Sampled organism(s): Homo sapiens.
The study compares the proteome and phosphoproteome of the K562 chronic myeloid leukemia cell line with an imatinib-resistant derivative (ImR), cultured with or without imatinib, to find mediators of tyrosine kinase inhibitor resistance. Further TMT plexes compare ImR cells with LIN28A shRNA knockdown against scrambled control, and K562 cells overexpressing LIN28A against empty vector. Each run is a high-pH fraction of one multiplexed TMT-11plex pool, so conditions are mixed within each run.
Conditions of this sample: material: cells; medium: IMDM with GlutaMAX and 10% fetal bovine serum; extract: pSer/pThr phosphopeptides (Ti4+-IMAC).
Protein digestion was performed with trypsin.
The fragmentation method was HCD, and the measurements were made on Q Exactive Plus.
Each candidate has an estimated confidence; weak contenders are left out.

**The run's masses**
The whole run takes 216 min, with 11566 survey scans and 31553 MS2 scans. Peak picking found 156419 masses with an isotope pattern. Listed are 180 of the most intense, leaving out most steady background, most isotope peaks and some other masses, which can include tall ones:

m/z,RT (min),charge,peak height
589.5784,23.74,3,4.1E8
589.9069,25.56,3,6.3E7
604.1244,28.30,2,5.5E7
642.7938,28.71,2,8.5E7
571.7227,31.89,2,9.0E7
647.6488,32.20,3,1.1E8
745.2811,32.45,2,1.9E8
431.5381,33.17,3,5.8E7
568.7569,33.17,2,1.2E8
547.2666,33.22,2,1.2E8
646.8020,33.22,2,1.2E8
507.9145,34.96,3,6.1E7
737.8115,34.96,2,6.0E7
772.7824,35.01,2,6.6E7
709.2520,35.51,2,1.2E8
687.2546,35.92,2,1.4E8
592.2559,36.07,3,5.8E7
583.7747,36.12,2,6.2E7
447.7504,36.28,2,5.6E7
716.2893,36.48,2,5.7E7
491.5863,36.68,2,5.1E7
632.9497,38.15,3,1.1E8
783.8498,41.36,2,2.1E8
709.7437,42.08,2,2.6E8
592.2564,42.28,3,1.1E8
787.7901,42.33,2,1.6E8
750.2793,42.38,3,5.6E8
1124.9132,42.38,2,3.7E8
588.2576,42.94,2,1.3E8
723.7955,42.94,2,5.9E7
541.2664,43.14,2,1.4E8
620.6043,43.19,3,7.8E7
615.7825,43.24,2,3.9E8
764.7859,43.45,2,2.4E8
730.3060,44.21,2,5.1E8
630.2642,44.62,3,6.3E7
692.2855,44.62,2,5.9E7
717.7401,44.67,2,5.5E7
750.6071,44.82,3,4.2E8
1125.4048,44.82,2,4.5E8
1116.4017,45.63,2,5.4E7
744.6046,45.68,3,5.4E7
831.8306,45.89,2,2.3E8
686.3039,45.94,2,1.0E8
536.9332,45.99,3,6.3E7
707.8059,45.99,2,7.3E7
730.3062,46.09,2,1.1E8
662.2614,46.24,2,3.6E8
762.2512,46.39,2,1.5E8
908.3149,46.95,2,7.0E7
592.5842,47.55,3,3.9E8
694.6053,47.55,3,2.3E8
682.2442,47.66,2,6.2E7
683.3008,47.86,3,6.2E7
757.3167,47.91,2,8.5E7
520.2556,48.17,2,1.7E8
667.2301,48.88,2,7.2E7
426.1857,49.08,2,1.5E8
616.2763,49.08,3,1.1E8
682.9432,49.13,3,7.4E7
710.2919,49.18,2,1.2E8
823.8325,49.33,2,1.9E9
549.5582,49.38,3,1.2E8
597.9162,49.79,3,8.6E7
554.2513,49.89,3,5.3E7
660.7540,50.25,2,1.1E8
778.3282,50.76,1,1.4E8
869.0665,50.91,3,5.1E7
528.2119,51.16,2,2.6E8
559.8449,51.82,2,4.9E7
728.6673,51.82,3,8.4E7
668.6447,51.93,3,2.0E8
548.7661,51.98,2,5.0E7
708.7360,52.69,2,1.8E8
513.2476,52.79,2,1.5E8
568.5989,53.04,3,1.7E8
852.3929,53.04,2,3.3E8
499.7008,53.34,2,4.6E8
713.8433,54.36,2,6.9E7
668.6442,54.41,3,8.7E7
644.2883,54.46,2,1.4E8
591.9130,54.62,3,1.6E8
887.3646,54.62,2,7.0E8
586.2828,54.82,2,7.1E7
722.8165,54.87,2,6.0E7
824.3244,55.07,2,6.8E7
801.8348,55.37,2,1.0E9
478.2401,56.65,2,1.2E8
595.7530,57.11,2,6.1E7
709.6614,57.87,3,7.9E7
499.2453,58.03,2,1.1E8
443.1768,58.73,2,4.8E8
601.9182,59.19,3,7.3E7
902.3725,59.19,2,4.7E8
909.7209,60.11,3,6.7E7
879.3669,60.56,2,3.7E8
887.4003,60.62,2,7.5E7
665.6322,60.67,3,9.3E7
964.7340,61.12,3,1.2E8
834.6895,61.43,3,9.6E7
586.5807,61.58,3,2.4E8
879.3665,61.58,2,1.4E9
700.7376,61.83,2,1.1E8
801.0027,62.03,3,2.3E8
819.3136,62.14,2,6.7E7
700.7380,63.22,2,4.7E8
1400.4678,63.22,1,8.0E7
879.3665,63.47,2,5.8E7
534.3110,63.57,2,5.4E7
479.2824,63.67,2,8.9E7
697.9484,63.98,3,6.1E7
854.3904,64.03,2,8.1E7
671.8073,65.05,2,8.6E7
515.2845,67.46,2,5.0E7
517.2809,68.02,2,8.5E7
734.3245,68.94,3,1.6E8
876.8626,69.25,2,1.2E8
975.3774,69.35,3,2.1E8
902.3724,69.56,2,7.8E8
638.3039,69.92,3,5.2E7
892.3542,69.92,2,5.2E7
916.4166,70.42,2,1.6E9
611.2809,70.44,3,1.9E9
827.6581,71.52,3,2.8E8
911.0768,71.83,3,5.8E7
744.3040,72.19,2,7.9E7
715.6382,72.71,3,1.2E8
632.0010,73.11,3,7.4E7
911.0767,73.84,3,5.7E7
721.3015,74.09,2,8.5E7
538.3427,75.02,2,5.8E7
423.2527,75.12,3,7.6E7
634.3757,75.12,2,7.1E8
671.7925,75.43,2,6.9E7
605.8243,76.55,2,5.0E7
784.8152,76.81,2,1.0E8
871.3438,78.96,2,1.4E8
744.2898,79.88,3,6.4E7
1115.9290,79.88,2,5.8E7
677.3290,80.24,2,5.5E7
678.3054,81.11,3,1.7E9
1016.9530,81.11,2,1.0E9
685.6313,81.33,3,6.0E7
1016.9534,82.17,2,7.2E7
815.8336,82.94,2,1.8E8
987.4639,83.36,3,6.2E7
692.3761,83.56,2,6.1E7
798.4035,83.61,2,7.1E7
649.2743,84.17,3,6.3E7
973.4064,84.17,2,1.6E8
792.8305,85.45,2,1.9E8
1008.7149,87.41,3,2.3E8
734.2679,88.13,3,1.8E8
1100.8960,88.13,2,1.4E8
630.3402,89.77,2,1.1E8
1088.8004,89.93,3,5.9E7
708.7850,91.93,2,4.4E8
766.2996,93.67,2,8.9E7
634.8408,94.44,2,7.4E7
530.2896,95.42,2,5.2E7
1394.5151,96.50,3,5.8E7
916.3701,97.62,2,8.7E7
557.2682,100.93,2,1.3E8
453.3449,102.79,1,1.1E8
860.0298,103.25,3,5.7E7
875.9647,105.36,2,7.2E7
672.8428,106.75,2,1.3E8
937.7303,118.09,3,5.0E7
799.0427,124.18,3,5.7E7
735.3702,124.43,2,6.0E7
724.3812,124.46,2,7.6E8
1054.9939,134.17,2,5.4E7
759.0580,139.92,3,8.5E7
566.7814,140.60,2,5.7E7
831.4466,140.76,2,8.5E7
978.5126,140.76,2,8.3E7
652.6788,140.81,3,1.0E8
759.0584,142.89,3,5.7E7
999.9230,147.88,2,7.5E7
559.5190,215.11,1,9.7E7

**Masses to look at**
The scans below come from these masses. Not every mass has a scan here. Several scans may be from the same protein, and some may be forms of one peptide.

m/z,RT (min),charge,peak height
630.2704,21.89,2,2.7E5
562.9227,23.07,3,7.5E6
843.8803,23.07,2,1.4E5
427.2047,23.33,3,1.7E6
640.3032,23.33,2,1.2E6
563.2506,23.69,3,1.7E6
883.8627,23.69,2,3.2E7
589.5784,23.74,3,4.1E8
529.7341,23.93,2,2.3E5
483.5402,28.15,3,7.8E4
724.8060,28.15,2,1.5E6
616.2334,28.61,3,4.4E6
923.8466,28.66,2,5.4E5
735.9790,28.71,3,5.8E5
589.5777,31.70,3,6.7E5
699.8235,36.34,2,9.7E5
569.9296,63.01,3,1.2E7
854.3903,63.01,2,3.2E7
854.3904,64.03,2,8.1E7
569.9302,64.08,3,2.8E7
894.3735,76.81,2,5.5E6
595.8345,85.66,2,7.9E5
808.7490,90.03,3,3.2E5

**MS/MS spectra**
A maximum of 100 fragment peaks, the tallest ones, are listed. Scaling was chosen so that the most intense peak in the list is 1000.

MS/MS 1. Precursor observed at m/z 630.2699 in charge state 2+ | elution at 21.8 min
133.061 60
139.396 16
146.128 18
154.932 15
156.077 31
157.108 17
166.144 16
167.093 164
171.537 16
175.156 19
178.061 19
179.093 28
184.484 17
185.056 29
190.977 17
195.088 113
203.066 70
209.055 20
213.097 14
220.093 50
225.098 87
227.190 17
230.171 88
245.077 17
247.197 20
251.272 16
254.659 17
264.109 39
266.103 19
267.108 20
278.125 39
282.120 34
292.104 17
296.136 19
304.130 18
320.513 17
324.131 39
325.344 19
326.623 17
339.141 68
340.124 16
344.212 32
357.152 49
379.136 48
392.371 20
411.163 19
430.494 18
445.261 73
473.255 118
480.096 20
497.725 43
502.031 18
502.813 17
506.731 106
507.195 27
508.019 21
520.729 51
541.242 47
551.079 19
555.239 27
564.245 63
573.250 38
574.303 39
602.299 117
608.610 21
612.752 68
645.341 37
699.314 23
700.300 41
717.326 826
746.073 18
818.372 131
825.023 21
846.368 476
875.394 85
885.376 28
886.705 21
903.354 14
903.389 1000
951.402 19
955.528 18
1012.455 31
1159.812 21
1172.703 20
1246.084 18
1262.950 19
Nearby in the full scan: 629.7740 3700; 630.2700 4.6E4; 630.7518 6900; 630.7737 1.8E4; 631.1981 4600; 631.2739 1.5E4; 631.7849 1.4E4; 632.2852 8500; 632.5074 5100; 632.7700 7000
Ranking: {"(+229.16)-NEEDEGHSN": "99%"}
Source protein: Heterogeneous nuclear ribonucleoprotein D0 (HNRNPD, Q14103)
Annotated peaks: y1 = 133.061, internal GH-CO = 167.093, internal GH = 195.088, y2-NH3 = 203.066, y2 = 220.093, internal HS = 225.098, tag ion = 230.171, internal ED = 245.077, internal GHS-H2O = 264.109, internal GHS = 282.120, internal EGH = 324.131, y3-H2O = 339.141, y3-NH3 = 340.124, b1 = 344.212, y3 = 357.152, internal EGHS = 411.163, a2 = 445.261, b2 = 473.255, b7(2+) = 520.729, b8-H2O(2+) = 555.239, b8(2+) = 564.245, a3 = 574.303, b3 = 602.299, b4-H2O = 699.314, b4-NH3 = 700.300, b4 = 717.326, a5 = 818.372, b5 = 846.368, a6 = 875.394, b6-H2O = 885.376, b6 = 903.389

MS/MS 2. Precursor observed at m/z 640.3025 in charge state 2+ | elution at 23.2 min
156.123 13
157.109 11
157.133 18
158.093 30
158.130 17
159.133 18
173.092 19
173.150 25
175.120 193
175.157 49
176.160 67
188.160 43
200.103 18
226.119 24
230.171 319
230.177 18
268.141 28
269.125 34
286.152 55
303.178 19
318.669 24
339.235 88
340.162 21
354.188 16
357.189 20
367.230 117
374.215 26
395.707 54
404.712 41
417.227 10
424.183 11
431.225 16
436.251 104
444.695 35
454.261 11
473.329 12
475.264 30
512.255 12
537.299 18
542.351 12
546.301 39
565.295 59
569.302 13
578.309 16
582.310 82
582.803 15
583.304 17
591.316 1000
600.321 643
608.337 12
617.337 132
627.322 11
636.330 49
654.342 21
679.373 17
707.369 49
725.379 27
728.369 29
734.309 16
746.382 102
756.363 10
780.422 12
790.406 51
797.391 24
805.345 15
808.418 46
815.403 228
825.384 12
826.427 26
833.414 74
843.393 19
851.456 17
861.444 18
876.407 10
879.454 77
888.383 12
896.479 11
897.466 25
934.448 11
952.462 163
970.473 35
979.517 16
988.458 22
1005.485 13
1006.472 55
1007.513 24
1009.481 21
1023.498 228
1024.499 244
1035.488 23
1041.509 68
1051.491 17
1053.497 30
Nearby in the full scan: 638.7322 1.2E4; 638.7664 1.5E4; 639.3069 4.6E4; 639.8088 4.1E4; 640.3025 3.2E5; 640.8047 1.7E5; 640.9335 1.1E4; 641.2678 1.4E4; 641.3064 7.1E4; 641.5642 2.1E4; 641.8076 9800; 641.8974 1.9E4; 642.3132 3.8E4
Ranking: {"(+229.16)-HS(+79.97)EAATAQR": "99%"}
Source protein: Heterogeneous nuclear ribonucleoprotein D0 (HNRNPD, Q14103)
Annotated peaks: y1-H2O = 157.109, y1-NH3 = 158.093, internal AT = 173.092, y1 = 175.120, internal AQ = 200.103, tag ion = 230.171, y2-NH3 = 286.152, y2 = 303.178, b4-H3PO4(2+) = 318.669, a1 = 339.235, b5-H3PO4(2+) = 354.188, y3-NH3 = 357.189, b1 = 367.230, y3 = 374.215, b6-H3PO4(2+) = 404.712, b2-H3PO4 = 436.251, b6-H2O(2+) = 444.695, y4 = 475.264, y5 = 546.301, b3-H3PO4 = 565.295, prec-H3PO4(2+) = 591.316, y6 = 617.337, b4-H3PO4 = 636.330, b5-H3PO4 = 707.369, y7-H2O = 728.369, b4 = 734.309, y7 = 746.382, b5 = 805.345, b6-H3PO4 = 808.418, y8-H3PO4 = 815.403, b7-H3PO4 = 879.454, b6-H2O = 888.383, b8-H3PO4 = 1007.513

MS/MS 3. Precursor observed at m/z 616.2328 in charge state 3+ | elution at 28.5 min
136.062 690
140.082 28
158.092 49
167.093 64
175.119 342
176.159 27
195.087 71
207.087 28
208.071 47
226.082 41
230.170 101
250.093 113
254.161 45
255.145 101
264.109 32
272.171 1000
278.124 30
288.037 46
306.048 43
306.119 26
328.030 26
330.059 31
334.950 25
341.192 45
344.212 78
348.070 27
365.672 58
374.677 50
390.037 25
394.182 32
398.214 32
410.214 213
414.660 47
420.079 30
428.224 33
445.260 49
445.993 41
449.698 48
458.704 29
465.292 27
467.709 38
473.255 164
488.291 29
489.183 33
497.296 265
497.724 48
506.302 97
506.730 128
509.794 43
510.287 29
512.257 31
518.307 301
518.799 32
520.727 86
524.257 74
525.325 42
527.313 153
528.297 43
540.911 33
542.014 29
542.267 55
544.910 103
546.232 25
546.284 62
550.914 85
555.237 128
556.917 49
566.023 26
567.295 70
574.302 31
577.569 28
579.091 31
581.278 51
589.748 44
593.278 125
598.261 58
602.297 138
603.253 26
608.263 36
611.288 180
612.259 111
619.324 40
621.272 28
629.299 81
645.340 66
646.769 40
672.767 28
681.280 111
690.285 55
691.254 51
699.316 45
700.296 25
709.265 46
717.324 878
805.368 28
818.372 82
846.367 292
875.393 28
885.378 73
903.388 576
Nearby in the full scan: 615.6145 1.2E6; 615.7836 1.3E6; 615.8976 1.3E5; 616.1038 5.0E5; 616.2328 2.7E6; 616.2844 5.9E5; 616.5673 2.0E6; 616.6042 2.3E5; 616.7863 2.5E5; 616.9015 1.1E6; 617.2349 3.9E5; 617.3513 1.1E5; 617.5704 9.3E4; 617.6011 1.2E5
Against scan 1, this peptide measures about 587.15 Da heavier. Shared peaks include that scan's b1, b2, b3, b4, b5, b6 and b7(2+).
Ranking: {"(+229.16)-NEEDEGHS(+79.97)NSS(+79.97)PR": "98%"}
Source protein: Heterogeneous nuclear ribonucleoprotein D0 (HNRNPD, Q14103)
Annotated peaks: y1-NH3 = 158.092, internal GH-CO = 167.093, y1 = 175.119, internal GH = 195.087, tag ion = 230.170, y2-H2O = 254.161, y2-NH3 = 255.145, y2 = 272.171, y3-H3PO4 = 341.192, b1 = 344.212, y4-H3PO4 = 428.224, a2 = 445.260, b2 = 473.255, b7(2+) = 520.727, y5-H3PO4 = 542.267, b8-H3PO4(2+) = 555.237, a3 = 574.302, b3 = 602.297, b9-H3PO4(2+) = 612.259, b4-H2O = 699.316, b4-NH3 = 700.296, y6-H3PO4 = 709.265, b4 = 717.324, a5 = 818.372, b5 = 846.367, a6 = 875.393, b6-H2O = 885.378, b6 = 903.388

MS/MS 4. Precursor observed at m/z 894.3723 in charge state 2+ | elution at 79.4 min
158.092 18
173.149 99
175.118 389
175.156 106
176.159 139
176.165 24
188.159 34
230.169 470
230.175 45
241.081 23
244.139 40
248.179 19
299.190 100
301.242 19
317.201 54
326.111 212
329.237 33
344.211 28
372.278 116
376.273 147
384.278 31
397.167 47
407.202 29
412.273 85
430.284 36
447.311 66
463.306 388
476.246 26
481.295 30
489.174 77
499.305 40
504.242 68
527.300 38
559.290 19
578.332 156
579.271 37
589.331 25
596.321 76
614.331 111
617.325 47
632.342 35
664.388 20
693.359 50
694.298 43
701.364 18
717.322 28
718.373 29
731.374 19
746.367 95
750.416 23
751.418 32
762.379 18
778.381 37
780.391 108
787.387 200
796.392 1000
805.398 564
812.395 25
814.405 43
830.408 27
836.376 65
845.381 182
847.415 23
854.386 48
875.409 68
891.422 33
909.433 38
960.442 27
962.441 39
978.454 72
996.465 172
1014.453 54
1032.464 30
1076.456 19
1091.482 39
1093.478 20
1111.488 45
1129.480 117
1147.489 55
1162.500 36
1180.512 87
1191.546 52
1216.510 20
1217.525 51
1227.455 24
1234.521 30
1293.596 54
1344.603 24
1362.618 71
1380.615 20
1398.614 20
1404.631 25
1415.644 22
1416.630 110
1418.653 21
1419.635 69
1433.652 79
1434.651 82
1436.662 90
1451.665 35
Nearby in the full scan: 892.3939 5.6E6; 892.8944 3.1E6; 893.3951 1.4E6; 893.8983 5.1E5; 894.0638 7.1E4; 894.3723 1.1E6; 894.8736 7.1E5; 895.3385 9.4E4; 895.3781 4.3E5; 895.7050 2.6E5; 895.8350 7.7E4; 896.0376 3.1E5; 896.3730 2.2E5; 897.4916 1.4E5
Ranking: {"(+229.16)-S(+79.97)LS(+79.97)DSESDDSK(+229.16)": "60%", "(+229.16)-S(+79.97)LSDS(+79.97)ESDDSK(+229.16)": "25%", "(+229.16)-S(+79.97)LSDSES(+79.97)DDSK(+229.16)": "15%"}
Same sequence; the site is what is uncertain.
Source protein: Chromobox protein homolog 3 (CBX3, Q13185)
Annotated peaks (top candidate): tag ion = 230.169, y1 = 376.273, b1 = 397.167, b2-H3PO4 = 412.273, y2 = 463.306, y3 = 578.332, b3-H3PO4 = 579.271, y4 = 693.359, b4-H3PO4 = 694.298, y5-H2O = 762.379, y5 = 780.391, prec-H3PO4(2+) = 845.381, y6-H2O = 891.422, y6 = 909.433, y7-H2O = 978.454, y7 = 996.465, y8-H2O = 1093.478, y8 = 1111.488, y9-H3PO4 = 1180.512, b9-H3PO4 = 1227.455, y10-H3PO4 = 1293.596

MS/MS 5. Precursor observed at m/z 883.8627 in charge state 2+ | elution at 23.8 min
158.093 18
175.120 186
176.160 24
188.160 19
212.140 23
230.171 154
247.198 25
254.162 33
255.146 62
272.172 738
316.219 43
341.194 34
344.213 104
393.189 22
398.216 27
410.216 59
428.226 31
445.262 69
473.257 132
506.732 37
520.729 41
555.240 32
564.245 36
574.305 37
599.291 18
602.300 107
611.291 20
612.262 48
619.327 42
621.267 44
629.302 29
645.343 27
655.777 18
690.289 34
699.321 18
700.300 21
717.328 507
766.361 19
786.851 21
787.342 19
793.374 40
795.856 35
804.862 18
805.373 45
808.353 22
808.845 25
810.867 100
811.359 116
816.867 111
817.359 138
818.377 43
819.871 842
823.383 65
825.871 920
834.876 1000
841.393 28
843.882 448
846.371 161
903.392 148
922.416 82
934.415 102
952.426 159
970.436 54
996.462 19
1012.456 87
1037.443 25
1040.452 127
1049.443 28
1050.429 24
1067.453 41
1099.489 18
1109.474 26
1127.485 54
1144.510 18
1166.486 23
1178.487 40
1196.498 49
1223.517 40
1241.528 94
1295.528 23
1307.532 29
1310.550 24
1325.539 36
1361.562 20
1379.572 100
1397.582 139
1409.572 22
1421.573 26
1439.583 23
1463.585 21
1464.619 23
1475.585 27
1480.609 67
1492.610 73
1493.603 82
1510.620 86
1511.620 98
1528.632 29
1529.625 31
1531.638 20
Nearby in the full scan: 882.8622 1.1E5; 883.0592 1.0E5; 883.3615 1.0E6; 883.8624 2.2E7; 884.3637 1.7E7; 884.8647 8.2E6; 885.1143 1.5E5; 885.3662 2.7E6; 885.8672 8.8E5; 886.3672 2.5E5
Against scan 3, this peptide measures about 79.97 Da lighter. Recurring here: that scan's b2, b3, b4, b5, b6, b7(2+), y1 and y2.
Ranking: {"(+229.16)-NEEDEGHSNSS(+79.97)PR": "90%", "(+229.16)-NEEDEGHSNS(+79.97)SPR": "10%"}
Same sequence; the site is what is uncertain.
Source protein: Heterogeneous nuclear ribonucleoprotein D0 (HNRNPD, Q14103)
Annotated peaks (top candidate): y1-NH3 = 158.093, y1 = 175.120, tag ion = 230.171, y2-H2O = 254.162, y2-NH3 = 255.146, y2 = 272.172, a1 = 316.219, y3-H3PO4 = 341.194, b1 = 344.213, y4-H3PO4 = 428.226, a2 = 445.262, b2 = 473.257, b7(2+) = 520.729, b8-H2O(2+) = 555.240, b8(2+) = 564.245, a3 = 574.305, b3 = 602.300, b9-H2O(2+) = 612.262, b9(2+) = 621.267, y6-H3PO4 = 629.302, b10-H2O(2+) = 655.777, b4-H2O = 699.321, b4-NH3 = 700.300, b4 = 717.328, y7-H3PO4 = 766.361, a5 = 818.377, y8-H3PO4 = 823.383, prec-H3PO4(2+) = 834.876, b5 = 846.371, b6 = 903.392, y9-H3PO4 = 952.426, a7 = 1012.456, b7 = 1040.452, y10-H3PO4 = 1067.453, a8 = 1099.489, b8-H2O = 1109.474, b8 = 1127.485, y11-H3PO4 = 1196.498, b9-H2O = 1223.517, b9 = 1241.528, b10-H2O = 1310.550, y12-H3PO4 = 1325.539, b11-H3PO4 = 1397.582

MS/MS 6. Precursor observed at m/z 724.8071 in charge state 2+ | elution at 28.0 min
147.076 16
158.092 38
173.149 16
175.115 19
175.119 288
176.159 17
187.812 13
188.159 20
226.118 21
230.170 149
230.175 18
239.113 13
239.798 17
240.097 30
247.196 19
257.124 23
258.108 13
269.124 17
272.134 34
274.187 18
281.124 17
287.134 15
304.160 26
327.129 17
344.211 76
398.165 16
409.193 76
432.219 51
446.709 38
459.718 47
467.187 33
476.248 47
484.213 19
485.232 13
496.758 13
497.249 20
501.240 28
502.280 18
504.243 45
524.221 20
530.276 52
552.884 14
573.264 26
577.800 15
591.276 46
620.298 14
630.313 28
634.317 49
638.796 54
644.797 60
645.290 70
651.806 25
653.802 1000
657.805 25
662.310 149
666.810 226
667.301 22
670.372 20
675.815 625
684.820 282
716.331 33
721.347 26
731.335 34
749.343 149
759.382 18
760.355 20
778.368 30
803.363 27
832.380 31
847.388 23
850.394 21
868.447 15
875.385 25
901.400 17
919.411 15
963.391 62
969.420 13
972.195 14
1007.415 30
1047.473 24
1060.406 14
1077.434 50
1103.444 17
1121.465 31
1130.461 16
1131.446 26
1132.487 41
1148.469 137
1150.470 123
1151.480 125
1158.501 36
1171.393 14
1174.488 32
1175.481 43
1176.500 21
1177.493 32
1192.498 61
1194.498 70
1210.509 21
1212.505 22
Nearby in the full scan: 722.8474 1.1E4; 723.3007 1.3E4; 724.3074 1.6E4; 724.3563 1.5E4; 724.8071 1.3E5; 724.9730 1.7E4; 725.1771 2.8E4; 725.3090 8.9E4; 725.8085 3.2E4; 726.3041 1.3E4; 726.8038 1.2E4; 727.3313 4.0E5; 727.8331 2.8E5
Ranking: {"(+229.16)-NC(+57.02)SASTS(+79.97)QER": "90%"}
Source protein: Isoform 3 of ADP-ribosylation factor-like protein 6-interacting protein 4 (ARL6IP4, Q66PJ3-3) (or a close relative)
Annotated peaks: y1-NH3 = 158.092, y1 = 175.119, tag ion = 230.170, y2-NH3 = 287.134, y2 = 304.160, b1 = 344.211, y3 = 432.219, a2 = 476.248, y4-H3PO4 = 501.240, b2 = 504.243, b3-H2O = 573.264, b3 = 591.276, a4 = 634.317, b4-NH3 = 645.290, b4 = 662.310, prec-H3PO4(2+) = 675.815, a5 = 721.347, b5-H2O = 731.335, b5 = 749.343, y7-H3PO4 = 760.355, b6-H2O = 832.380, y8-H3PO4 = 847.388, b6 = 850.394, b7-H3PO4 = 919.411, y9-H3PO4 = 1007.415, b8-H3PO4 = 1047.473

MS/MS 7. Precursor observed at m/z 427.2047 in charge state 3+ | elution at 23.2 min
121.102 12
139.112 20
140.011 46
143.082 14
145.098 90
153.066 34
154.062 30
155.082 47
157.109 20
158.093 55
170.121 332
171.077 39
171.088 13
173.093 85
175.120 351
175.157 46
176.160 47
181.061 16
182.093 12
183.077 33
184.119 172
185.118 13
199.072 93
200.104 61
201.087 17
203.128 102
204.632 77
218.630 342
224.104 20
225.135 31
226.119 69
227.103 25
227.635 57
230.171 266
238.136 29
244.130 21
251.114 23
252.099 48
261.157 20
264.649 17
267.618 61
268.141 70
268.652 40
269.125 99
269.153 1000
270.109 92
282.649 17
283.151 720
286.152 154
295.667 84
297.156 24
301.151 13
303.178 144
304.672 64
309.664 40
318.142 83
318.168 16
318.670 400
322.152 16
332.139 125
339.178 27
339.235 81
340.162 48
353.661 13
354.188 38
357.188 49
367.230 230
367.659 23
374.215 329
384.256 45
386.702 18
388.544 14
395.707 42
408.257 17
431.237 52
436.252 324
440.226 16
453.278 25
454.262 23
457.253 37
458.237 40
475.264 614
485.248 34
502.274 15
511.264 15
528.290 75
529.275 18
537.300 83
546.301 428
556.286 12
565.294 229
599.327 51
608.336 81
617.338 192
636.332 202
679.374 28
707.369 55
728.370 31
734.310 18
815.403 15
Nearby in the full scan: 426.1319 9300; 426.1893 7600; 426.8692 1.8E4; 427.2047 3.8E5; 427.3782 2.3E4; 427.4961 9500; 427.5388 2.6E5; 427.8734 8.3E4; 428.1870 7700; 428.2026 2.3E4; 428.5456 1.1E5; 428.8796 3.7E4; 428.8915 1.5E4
Same neutral mass as scan 2, at another charge and at about the same time. The peaks in common include that scan's b1, b4, y1, y2, y3, y4, y5 and y6.
Ranking: {"(+229.16)-HS(+79.97)EAATAQR": "99%"}
Source protein: Heterogeneous nuclear ribonucleoprotein D0 (HNRNPD, Q14103)
Annotated peaks: internal AA = 143.082, internal AT-CO = 145.098, internal AT-H2O = 155.082, y1-H2O = 157.109, y1-NH3 = 158.093, internal AT = 173.093, y1 = 175.120, internal EA-H2O = 183.077, b1(2+) = 184.119, internal AQ = 200.104, internal EA = 201.087, b2-H3PO4(2+) = 218.630, internal AAT-H2O = 226.119, tag ion = 230.171, y4(2+) = 238.136, internal AAT = 244.130, y5-H2O(2+) = 264.649, b2(2+) = 267.618, b3-H3PO4(2+) = 283.151, y2-NH3 = 286.152, internal TAQ = 301.151, y2 = 303.178, b4-H3PO4(2+) = 318.670, b3(2+) = 332.139, a1 = 339.235, b5-H3PO4(2+) = 354.188, y3-NH3 = 357.188, b1 = 367.230, b4(2+) = 367.659, y3 = 374.215, b2-H3PO4 = 436.252, b7-H3PO4(2+) = 440.226, y4-H2O = 457.253, y4-NH3 = 458.237, y4 = 475.264, y5-H2O = 528.290, y5-NH3 = 529.275, y5 = 546.301, b3-H3PO4 = 565.294, y6-H2O = 599.327, y6 = 617.338, b4-H3PO4 = 636.332, b5-H3PO4 = 707.369, y7-H2O = 728.370, b4 = 734.310, y8-H3PO4 = 815.403

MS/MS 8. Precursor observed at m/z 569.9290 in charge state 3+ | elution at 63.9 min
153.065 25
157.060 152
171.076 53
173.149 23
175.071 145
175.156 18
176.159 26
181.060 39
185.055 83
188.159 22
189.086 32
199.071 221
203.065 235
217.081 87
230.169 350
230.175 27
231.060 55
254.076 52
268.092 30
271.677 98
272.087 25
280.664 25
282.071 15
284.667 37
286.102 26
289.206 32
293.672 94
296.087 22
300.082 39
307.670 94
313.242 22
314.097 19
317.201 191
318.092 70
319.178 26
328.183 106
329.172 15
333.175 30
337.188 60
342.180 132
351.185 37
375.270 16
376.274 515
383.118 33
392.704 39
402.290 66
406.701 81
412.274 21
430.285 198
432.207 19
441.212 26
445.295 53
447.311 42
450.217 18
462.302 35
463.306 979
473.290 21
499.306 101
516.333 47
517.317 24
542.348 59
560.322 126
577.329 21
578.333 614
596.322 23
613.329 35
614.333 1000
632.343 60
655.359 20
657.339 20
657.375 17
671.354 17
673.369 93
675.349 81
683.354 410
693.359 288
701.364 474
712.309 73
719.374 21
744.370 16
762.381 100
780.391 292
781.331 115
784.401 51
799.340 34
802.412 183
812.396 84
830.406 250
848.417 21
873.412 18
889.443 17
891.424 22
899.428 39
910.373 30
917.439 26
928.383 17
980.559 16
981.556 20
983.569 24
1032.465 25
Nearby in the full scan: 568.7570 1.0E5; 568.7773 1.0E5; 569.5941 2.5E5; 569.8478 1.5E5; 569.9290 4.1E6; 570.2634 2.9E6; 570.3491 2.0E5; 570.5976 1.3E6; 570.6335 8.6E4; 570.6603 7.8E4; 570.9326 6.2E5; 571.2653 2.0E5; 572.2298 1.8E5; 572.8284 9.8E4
Ranking: {"(+229.16)-SLS(+79.97)DSESDDSK(+229.16)": "95%"}
Source protein: Chromobox protein homolog 3 (CBX3, Q13185)
Annotated peaks: internal DS-CO = 175.071, internal DS-H2O = 185.055, internal SE-CO = 189.086, internal SE-H2O = 199.071, internal DS = 203.065, internal SE = 217.081, tag ion = 230.169, internal DD = 231.060, y3-H2O(2+) = 280.664, a1 = 289.206, internal SDD-H2O = 300.082, b1 = 317.201, internal SDD = 318.092, y1 = 376.274, a2 = 402.290, b2-H2O = 412.274, b2 = 430.285, y2-H2O = 445.295, y2 = 463.306, b3-H3PO4 = 499.306, y3-H2O = 560.322, y3 = 578.333, b4-H3PO4 = 614.333, y4-H2O = 675.349, y4 = 693.359, b5-H3PO4 = 701.364, b4 = 712.309, y5-H2O = 762.381, y5 = 780.391, b5-H2O = 781.331, b5 = 799.340, b6-H3PO4 = 830.406, y6-H2O = 891.424, b6-H2O = 910.373, b7-H3PO4 = 917.439, b6 = 928.383, b8-H3PO4 = 1032.465

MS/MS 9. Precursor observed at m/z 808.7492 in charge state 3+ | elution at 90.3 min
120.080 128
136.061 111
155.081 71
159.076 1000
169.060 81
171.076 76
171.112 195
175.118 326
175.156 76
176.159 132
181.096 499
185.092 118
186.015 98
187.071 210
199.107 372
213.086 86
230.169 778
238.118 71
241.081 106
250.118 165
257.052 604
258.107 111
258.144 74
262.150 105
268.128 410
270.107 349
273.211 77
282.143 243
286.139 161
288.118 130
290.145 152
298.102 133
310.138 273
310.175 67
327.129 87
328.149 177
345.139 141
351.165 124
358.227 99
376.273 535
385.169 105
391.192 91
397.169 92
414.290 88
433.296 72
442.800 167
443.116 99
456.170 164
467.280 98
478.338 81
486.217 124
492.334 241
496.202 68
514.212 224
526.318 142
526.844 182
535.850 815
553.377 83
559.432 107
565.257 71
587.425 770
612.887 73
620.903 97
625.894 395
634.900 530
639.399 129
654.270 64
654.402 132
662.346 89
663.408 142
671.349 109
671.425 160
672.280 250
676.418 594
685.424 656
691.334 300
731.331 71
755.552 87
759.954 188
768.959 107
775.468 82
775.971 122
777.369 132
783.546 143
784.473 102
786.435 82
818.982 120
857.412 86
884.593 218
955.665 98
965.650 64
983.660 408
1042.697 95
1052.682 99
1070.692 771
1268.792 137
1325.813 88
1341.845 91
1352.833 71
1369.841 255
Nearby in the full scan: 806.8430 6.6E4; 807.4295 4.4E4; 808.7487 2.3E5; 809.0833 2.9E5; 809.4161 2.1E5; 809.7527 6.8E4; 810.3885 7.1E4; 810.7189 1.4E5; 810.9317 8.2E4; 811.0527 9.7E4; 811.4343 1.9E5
Ranking: {"(+229.16)-K(+229.16)PVTVSPTTPTSPTEGEAS(+79.97)": "75%", "(+229.16)-K(+229.16)PVTVSPTTPTS(+79.97)PTEGEAS": "20%"}
Same sequence; the site is what is uncertain.
Source protein: Cytoplasmic dynein 1 light intermediate chain 1 (DYNC1LI1, Q9Y6G9)
Annotated peaks (top candidate): y2-H3PO4 = 159.076, internal EG-H2O = 169.060, internal PT-CO = 171.112, internal PT-H2O = 181.096, internal SP = 185.092, y1 = 186.015, internal EG = 187.071, internal PT = 199.107, tag ion = 230.169, y2 = 257.052, internal GEA = 258.107, internal SPT-H2O = 268.128, internal SPT = 286.139, y3-H3PO4 = 288.118, internal PTE-H2O = 310.138, internal PTE = 328.149, y4-H3PO4 = 345.139, internal PTEG = 385.169, b4(2+) = 442.800, y4 = 443.116, b5(2+) = 492.334, internal PTEGE = 514.212, b6-H2O(2+) = 526.844, b6(2+) = 535.850, a1 = 559.432, b1 = 587.425, b8-H2O(2+) = 625.894, b8(2+) = 634.900, y7-H3PO4 = 672.280, b9-H2O(2+) = 676.418, b9(2+) = 685.424, a3 = 755.552, b11-H2O(2+) = 775.468, b11-H2O(2+) M+1 = 775.971, b3 = 783.546, b11(2+) = 784.473, b12-H2O(2+) = 818.982, b4 = 884.593, a5 = 955.665, b5-H2O = 965.650, b5 = 983.660, a6 = 1042.697, b6-H2O = 1052.682, b6 = 1070.692, b8 = 1268.792, a9 = 1341.845, b9 = 1369.841

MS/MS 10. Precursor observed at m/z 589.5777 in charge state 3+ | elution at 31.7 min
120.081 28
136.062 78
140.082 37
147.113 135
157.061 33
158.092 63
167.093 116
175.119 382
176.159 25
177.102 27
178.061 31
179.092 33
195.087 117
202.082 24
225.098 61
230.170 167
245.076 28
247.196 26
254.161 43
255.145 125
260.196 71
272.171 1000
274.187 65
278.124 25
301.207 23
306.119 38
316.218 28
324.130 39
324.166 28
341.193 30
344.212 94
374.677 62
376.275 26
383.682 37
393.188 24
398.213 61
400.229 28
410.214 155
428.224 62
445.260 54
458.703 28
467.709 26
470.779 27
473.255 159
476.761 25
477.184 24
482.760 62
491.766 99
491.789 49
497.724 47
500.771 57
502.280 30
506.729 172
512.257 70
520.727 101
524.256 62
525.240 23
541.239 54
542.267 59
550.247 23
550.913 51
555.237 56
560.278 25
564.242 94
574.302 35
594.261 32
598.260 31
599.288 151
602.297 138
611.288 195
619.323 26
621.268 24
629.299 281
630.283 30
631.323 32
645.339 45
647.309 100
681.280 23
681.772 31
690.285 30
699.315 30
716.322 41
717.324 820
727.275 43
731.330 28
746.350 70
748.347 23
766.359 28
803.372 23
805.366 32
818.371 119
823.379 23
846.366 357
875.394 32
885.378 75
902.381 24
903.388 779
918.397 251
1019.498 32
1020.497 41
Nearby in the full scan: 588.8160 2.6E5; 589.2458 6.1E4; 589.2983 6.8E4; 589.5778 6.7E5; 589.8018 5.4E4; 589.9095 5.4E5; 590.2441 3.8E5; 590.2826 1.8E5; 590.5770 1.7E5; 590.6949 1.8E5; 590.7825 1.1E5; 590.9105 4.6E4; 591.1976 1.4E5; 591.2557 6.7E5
Same neutral mass as scan 5, at another charge, but 8 min later. Shared peaks include scan 5's b4, b5, b6, b7(2+), b8(2+), b9(2+), y1 and y2.
Ranking: {"(+229.16)-NEEDEGHSNSS(+79.97)PR": "95%"}
Source protein: Heterogeneous nuclear ribonucleoprotein D0 (HNRNPD, Q14103)
Annotated peaks: y1-NH3 = 158.092, internal GH-CO = 167.093, y1 = 175.119, internal GH = 195.087, internal SN = 202.082, internal HS = 225.098, tag ion = 230.170, internal ED = 245.076, y2-H2O = 254.161, y2-NH3 = 255.145, y2 = 272.171, internal EGH-H2O = 306.119, a1 = 316.218, internal EGH = 324.130, y3-H3PO4 = 341.193, b1 = 344.212, y7-H3PO4(2+) = 383.682, y4-H3PO4 = 428.224, a2 = 445.260, b2 = 473.255, b7(2+) = 520.727, y5-H3PO4 = 542.267, b8-H2O(2+) = 555.237, b8(2+) = 564.242, a3 = 574.302, b3 = 602.297, b9(2+) = 621.268, y6-H3PO4 = 629.299, b4-H2O = 699.315, b4 = 717.324, y6 = 727.275, y7-H3PO4 = 766.359, a5 = 818.371, y8-H3PO4 = 823.379, b5 = 846.366, a6 = 875.394, b6-H2O = 885.378, b6 = 903.388

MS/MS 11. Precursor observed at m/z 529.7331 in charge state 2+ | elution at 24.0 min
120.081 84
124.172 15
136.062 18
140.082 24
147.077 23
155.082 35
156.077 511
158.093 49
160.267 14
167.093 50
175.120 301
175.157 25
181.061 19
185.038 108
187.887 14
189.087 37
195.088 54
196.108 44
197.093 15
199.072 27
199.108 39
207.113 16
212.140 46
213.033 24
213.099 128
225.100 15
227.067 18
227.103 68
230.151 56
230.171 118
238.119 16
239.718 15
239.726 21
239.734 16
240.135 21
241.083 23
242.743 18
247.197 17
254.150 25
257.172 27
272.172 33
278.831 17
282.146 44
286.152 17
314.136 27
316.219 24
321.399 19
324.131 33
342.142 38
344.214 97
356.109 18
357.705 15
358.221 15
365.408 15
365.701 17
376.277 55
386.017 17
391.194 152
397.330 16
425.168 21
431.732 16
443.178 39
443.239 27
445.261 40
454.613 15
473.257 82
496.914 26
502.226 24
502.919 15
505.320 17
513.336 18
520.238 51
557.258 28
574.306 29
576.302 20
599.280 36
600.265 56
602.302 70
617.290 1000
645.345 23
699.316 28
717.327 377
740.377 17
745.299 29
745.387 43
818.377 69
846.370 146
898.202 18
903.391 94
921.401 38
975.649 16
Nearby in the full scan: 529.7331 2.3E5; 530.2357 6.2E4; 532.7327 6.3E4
Compared with scan 1, the neutral mass is about 201.07 Da lighter. Shared peaks include that scan's b1, b2, b3, b4, b5 and b6. Shifted by that mass: that scan's y3 to 156.077 (y1 here).
Ranking: {"(+229.16)-NEEDEGH": "98%"}
Source protein: Heterogeneous nuclear ribonucleoprotein D0 (HNRNPD, Q14103)
Annotated peaks: y1 = 156.077, y2-H2O = 195.088, y2 = 213.099, tag ion = 230.171, a1 = 316.219, y3-H2O = 324.131, y3 = 342.142, b1 = 344.214, a2 = 445.261, b2 = 473.257, a3 = 574.306, b3 = 602.302, b4-H2O = 699.316, b4 = 717.327, a5 = 818.377, b5 = 846.370, b6 = 903.391

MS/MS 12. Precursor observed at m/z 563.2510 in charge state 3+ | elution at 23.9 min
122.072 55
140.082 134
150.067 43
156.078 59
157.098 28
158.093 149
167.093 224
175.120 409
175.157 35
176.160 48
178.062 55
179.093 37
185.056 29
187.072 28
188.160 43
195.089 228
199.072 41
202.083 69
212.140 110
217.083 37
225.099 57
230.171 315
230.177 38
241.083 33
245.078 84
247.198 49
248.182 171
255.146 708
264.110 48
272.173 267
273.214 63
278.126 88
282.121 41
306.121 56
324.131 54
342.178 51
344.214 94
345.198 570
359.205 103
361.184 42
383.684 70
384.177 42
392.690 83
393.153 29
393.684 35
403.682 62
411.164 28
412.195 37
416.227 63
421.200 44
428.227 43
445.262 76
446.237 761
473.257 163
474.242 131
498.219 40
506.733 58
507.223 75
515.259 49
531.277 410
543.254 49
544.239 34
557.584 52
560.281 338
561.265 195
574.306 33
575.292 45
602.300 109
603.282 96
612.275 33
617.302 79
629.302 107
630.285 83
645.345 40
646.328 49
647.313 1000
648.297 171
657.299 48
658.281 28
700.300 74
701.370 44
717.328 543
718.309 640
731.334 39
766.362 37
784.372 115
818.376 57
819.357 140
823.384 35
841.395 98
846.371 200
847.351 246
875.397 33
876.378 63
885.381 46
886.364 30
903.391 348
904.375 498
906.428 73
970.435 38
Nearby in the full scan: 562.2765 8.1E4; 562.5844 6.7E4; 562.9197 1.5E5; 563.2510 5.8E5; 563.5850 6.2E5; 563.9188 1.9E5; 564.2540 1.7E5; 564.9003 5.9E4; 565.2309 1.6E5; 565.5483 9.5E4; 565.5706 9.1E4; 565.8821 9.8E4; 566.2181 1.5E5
Ranking: {"(+229.16)-N(+0.98)EEDEGHSNSSPR": "95%"}
Source protein: Heterogeneous nuclear ribonucleoprotein D0 (HNRNPD, Q14103)
Annotated peaks: y1-NH3 = 158.093, internal GH-CO = 167.093, y1 = 175.120, internal EG = 187.072, internal GH = 195.089, internal SN = 202.083, internal ED-CO = 217.083, internal HS = 225.099, tag ion = 230.171, internal ED = 245.078, y2-NH3 = 255.146, internal GHS-H2O = 264.110, y2 = 272.173, internal GHS = 282.121, internal EGH-H2O = 306.121, internal EGH = 324.131, y3-NH3 = 342.178, b1 = 345.198, y3 = 359.205, y7-H2O(2+) = 383.684, y7-NH3(2+) = 384.177, y7(2+) = 392.690, internal EGHS = 411.164, y8-H2O(2+) = 412.195, y8(2+) = 421.200, y4-H2O = 428.227, y4 = 446.237, b2 = 474.242, y5-NH3 = 543.254, y5 = 560.281, a3 = 575.292, b3 = 603.282, y6-H2O = 629.302, y6-NH3 = 630.285, y6 = 647.313, b4-H2O = 700.300, b4 = 718.309, y7-H2O = 766.362, y7 = 784.372, a5 = 819.357, y8-H2O = 823.384, y8 = 841.395, b5 = 847.351, a6 = 876.378, b6-H2O = 886.364, b6 = 904.375, y9 = 970.435

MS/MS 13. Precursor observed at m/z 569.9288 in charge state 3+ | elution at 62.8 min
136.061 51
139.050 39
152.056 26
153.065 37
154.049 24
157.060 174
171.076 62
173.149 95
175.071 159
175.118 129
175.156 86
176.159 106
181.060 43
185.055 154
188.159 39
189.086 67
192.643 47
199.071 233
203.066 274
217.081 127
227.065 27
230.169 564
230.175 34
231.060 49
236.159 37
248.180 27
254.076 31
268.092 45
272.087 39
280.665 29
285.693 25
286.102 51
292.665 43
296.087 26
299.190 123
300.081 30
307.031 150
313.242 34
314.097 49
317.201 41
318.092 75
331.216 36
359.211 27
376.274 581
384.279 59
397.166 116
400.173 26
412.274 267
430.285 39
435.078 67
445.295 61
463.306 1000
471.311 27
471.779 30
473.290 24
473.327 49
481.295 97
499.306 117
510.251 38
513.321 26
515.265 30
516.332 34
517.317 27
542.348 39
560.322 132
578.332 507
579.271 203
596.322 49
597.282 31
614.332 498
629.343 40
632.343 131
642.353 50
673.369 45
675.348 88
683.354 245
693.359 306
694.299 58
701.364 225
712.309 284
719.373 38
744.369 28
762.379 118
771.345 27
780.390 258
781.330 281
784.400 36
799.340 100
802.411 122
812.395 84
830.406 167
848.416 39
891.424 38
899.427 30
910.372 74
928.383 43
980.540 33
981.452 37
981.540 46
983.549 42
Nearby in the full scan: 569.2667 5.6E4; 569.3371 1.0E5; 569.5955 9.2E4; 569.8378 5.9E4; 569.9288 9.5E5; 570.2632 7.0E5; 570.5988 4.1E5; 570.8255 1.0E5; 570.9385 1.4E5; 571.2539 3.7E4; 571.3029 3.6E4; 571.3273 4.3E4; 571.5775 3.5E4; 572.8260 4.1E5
The same precursor as scan 8. A modification may sit on another residue here, which would move the fragments between the two sites. Shared peaks include scan 8's b4, b5, b6, y1, y2, y3, y4 and y5.
Ranking: {"(+229.16)-S(+79.97)LSDSESDDSK(+229.16)": "95%"}
Source protein: Chromobox protein homolog 3 (CBX3, Q13185)
Annotated peaks: internal SD-CO = 175.071, internal SD-H2O = 185.055, internal SE-CO = 189.086, internal SE-H2O = 199.071, internal SD = 203.066, internal SE = 217.081, tag ion = 230.169, internal DD = 231.060, y3-H2O(2+) = 280.665, internal SDD-H2O = 300.081, internal SDD = 318.092, y1 = 376.274, b1 = 397.166, b2-H3PO4 = 412.274, y2-H2O = 445.295, y2 = 463.306, b3-H3PO4 = 499.306, b2 = 510.251, y3-H2O = 560.322, y3 = 578.332, b3-H2O = 579.271, b3 = 597.282, b4-H3PO4 = 614.332, y4-H2O = 675.348, y4 = 693.359, b4-H2O = 694.299, b5-H3PO4 = 701.364, b4 = 712.309, y5-H2O = 762.379, a5 = 771.345, y5 = 780.390, b5-H2O = 781.330, b5 = 799.340, b6-H3PO4 = 830.406, y6-H2O = 891.424, b6-H2O = 910.372, b6 = 928.383

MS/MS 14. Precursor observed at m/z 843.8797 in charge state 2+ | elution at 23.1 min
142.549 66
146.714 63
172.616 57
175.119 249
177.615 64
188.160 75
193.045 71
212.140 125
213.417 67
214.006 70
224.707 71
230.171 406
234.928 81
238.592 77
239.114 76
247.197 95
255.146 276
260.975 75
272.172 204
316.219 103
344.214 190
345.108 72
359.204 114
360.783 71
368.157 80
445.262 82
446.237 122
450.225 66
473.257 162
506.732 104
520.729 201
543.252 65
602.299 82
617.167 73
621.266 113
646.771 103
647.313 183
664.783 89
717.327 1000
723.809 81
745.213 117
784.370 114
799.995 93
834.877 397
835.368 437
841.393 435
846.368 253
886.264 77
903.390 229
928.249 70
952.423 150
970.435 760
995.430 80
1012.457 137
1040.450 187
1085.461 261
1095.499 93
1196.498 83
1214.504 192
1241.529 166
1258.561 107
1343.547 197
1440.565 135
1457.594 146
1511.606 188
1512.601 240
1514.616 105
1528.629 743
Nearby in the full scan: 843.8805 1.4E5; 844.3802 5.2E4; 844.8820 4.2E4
Against scan 12, this peptide measures about 0.99 Da lighter. The peaks in common include scan 12's y1, y2, y3, y4, y6, y7, y8 and y9. Moved by the same mass: scan 12's b1 to 344.214, b2 to 473.257, b3 to 602.299, b4 to 717.327, b5 to 846.368.
Ranking: {"(+229.16)-NEEDEGHSNSSPR": "99%"}
Source protein: Heterogeneous nuclear ribonucleoprotein D0 (HNRNPD, Q14103)
Annotated peaks: y1 = 175.119, tag ion = 230.171, y2-NH3 = 255.146, y2 = 272.172, a1 = 316.219, b1 = 344.214, y3 = 359.204, a2 = 445.262, y4 = 446.237, b2 = 473.257, b7(2+) = 520.729, y5-NH3 = 543.252, b3 = 602.299, b9(2+) = 621.266, y6 = 647.313, b10(2+) = 664.783, b4 = 717.327, y7 = 784.370, prec-H2O(2+) = 834.877, prec-NH3(2+) = 835.368, y8 = 841.393, b5 = 846.368, b6 = 903.390, y9-H2O = 952.423, y9 = 970.435, a7 = 1012.457, b7 = 1040.450, y10 = 1085.461, y11-H2O = 1196.498, y11 = 1214.504, b9 = 1241.529, y12 = 1343.547

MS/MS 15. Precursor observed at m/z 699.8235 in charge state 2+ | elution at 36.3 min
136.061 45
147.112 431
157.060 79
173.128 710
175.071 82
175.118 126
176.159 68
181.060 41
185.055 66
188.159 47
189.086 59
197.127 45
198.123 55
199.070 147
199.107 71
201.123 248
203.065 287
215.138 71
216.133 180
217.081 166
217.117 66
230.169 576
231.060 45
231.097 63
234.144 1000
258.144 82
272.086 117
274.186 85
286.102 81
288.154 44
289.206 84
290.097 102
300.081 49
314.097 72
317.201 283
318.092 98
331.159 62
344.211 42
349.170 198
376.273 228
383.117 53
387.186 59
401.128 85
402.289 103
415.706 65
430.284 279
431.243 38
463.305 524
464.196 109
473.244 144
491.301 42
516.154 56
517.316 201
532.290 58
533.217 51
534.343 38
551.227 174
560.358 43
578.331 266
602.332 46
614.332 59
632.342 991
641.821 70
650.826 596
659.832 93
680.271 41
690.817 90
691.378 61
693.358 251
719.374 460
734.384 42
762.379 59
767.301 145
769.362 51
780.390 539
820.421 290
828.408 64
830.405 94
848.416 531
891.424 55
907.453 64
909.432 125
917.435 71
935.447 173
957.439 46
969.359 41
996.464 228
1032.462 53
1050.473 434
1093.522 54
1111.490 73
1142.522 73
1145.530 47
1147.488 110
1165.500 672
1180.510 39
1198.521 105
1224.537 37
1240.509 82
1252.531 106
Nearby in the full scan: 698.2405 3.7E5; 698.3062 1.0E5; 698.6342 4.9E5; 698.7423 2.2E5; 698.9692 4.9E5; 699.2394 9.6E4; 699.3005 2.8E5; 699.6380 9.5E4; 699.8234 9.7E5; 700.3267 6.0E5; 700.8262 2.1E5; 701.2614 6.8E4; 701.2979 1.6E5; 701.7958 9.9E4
Compared with scan 13, the neutral mass is about 309.13 Da lighter. The peaks in common include scan 13's y1, y2, y3, y4 and y5. Shifted by that mass: that scan's b2 to 201.123, b3 to 288.154.
Ranking: {"SLSDSESDDSK(+229.16)": "99%"}
Source protein: Chromobox protein homolog 3 (CBX3, Q13185)
Annotated peaks: a2 = 173.128, b2 = 201.123, tag ion = 230.169, internal SDS-H2O = 272.086, b3 = 288.154, internal SDS = 290.097, internal SDD-H2O = 300.081, internal SDD = 318.092, y1 = 376.273, y2 = 463.305, y3 = 578.331, prec-H2O(2+) = 690.817, y4 = 693.358, y5-H2O = 762.379, y5 = 780.390, y6-H2O = 891.424, y6 = 909.432, y7 = 996.464, y8 = 1111.490, y9-H2O = 1180.510, y9 = 1198.521

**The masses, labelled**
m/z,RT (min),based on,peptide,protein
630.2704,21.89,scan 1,(+229.16)-NEEDEGHSN,HNRNPD
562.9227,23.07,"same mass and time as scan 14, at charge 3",(+229.16)-NEEDEGHSNSSPR,HNRNPD
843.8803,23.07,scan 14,(+229.16)-NEEDEGHSNSSPR,HNRNPD
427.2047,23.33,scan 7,(+229.16)-HS(+79.97)EAATAQR,HNRNPD
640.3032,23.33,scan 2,(+229.16)-HS(+79.97)EAATAQR,HNRNPD
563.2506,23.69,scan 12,(+229.16)-N(+0.98)EEDEGHSNSSPR,HNRNPD
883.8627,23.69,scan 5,(+229.16)-NEEDEGHSNSS(+79.97)PR (site uncertain),HNRNPD
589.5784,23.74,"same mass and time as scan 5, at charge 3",(+229.16)-NEEDEGHSNSS(+79.97)PR (site uncertain),HNRNPD
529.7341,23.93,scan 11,(+229.16)-NEEDEGH,HNRNPD
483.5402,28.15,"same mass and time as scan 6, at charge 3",(+229.16)-NC(+57.02)SASTS(+79.97)QER,ARL6IP4 (or a close relative)
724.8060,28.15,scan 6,(+229.16)-NC(+57.02)SASTS(+79.97)QER,ARL6IP4 (or a close relative)
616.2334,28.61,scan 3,(+229.16)-NEEDEGHS(+79.97)NSS(+79.97)PR,HNRNPD
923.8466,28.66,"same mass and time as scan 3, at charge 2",(+229.16)-NEEDEGHS(+79.97)NSS(+79.97)PR,HNRNPD
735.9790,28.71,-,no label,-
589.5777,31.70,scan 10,(+229.16)-NEEDEGHSNSS(+79.97)PR,HNRNPD
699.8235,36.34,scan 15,SLSDSESDDSK(+229.16),CBX3
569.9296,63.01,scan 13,(+229.16)-S(+79.97)LSDSESDDSK(+229.16),CBX3
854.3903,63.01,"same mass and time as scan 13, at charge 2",(+229.16)-S(+79.97)LSDSESDDSK(+229.16),CBX3
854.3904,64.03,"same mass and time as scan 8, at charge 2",(+229.16)-SLS(+79.97)DSESDDSK(+229.16),CBX3
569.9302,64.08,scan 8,(+229.16)-SLS(+79.97)DSESDDSK(+229.16),CBX3
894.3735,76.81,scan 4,(+229.16)-S(+79.97)LS(+79.97)DSESDDSK(+229.16) (site uncertain),CBX3
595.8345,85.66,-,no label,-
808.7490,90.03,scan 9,(+229.16)-K(+229.16)PVTVSPTTPTSPTEGEAS(+79.97) (site uncertain),DYNC1LI1

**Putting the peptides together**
- Scans 1, 2, 3, 5, 7, 10, 11, 12 and 14: 4 peptides of Heterogeneous nuclear ribonucleoprotein D0 (HNRNPD, Q14103). These scans cover residues 73-94 of its 355 residues.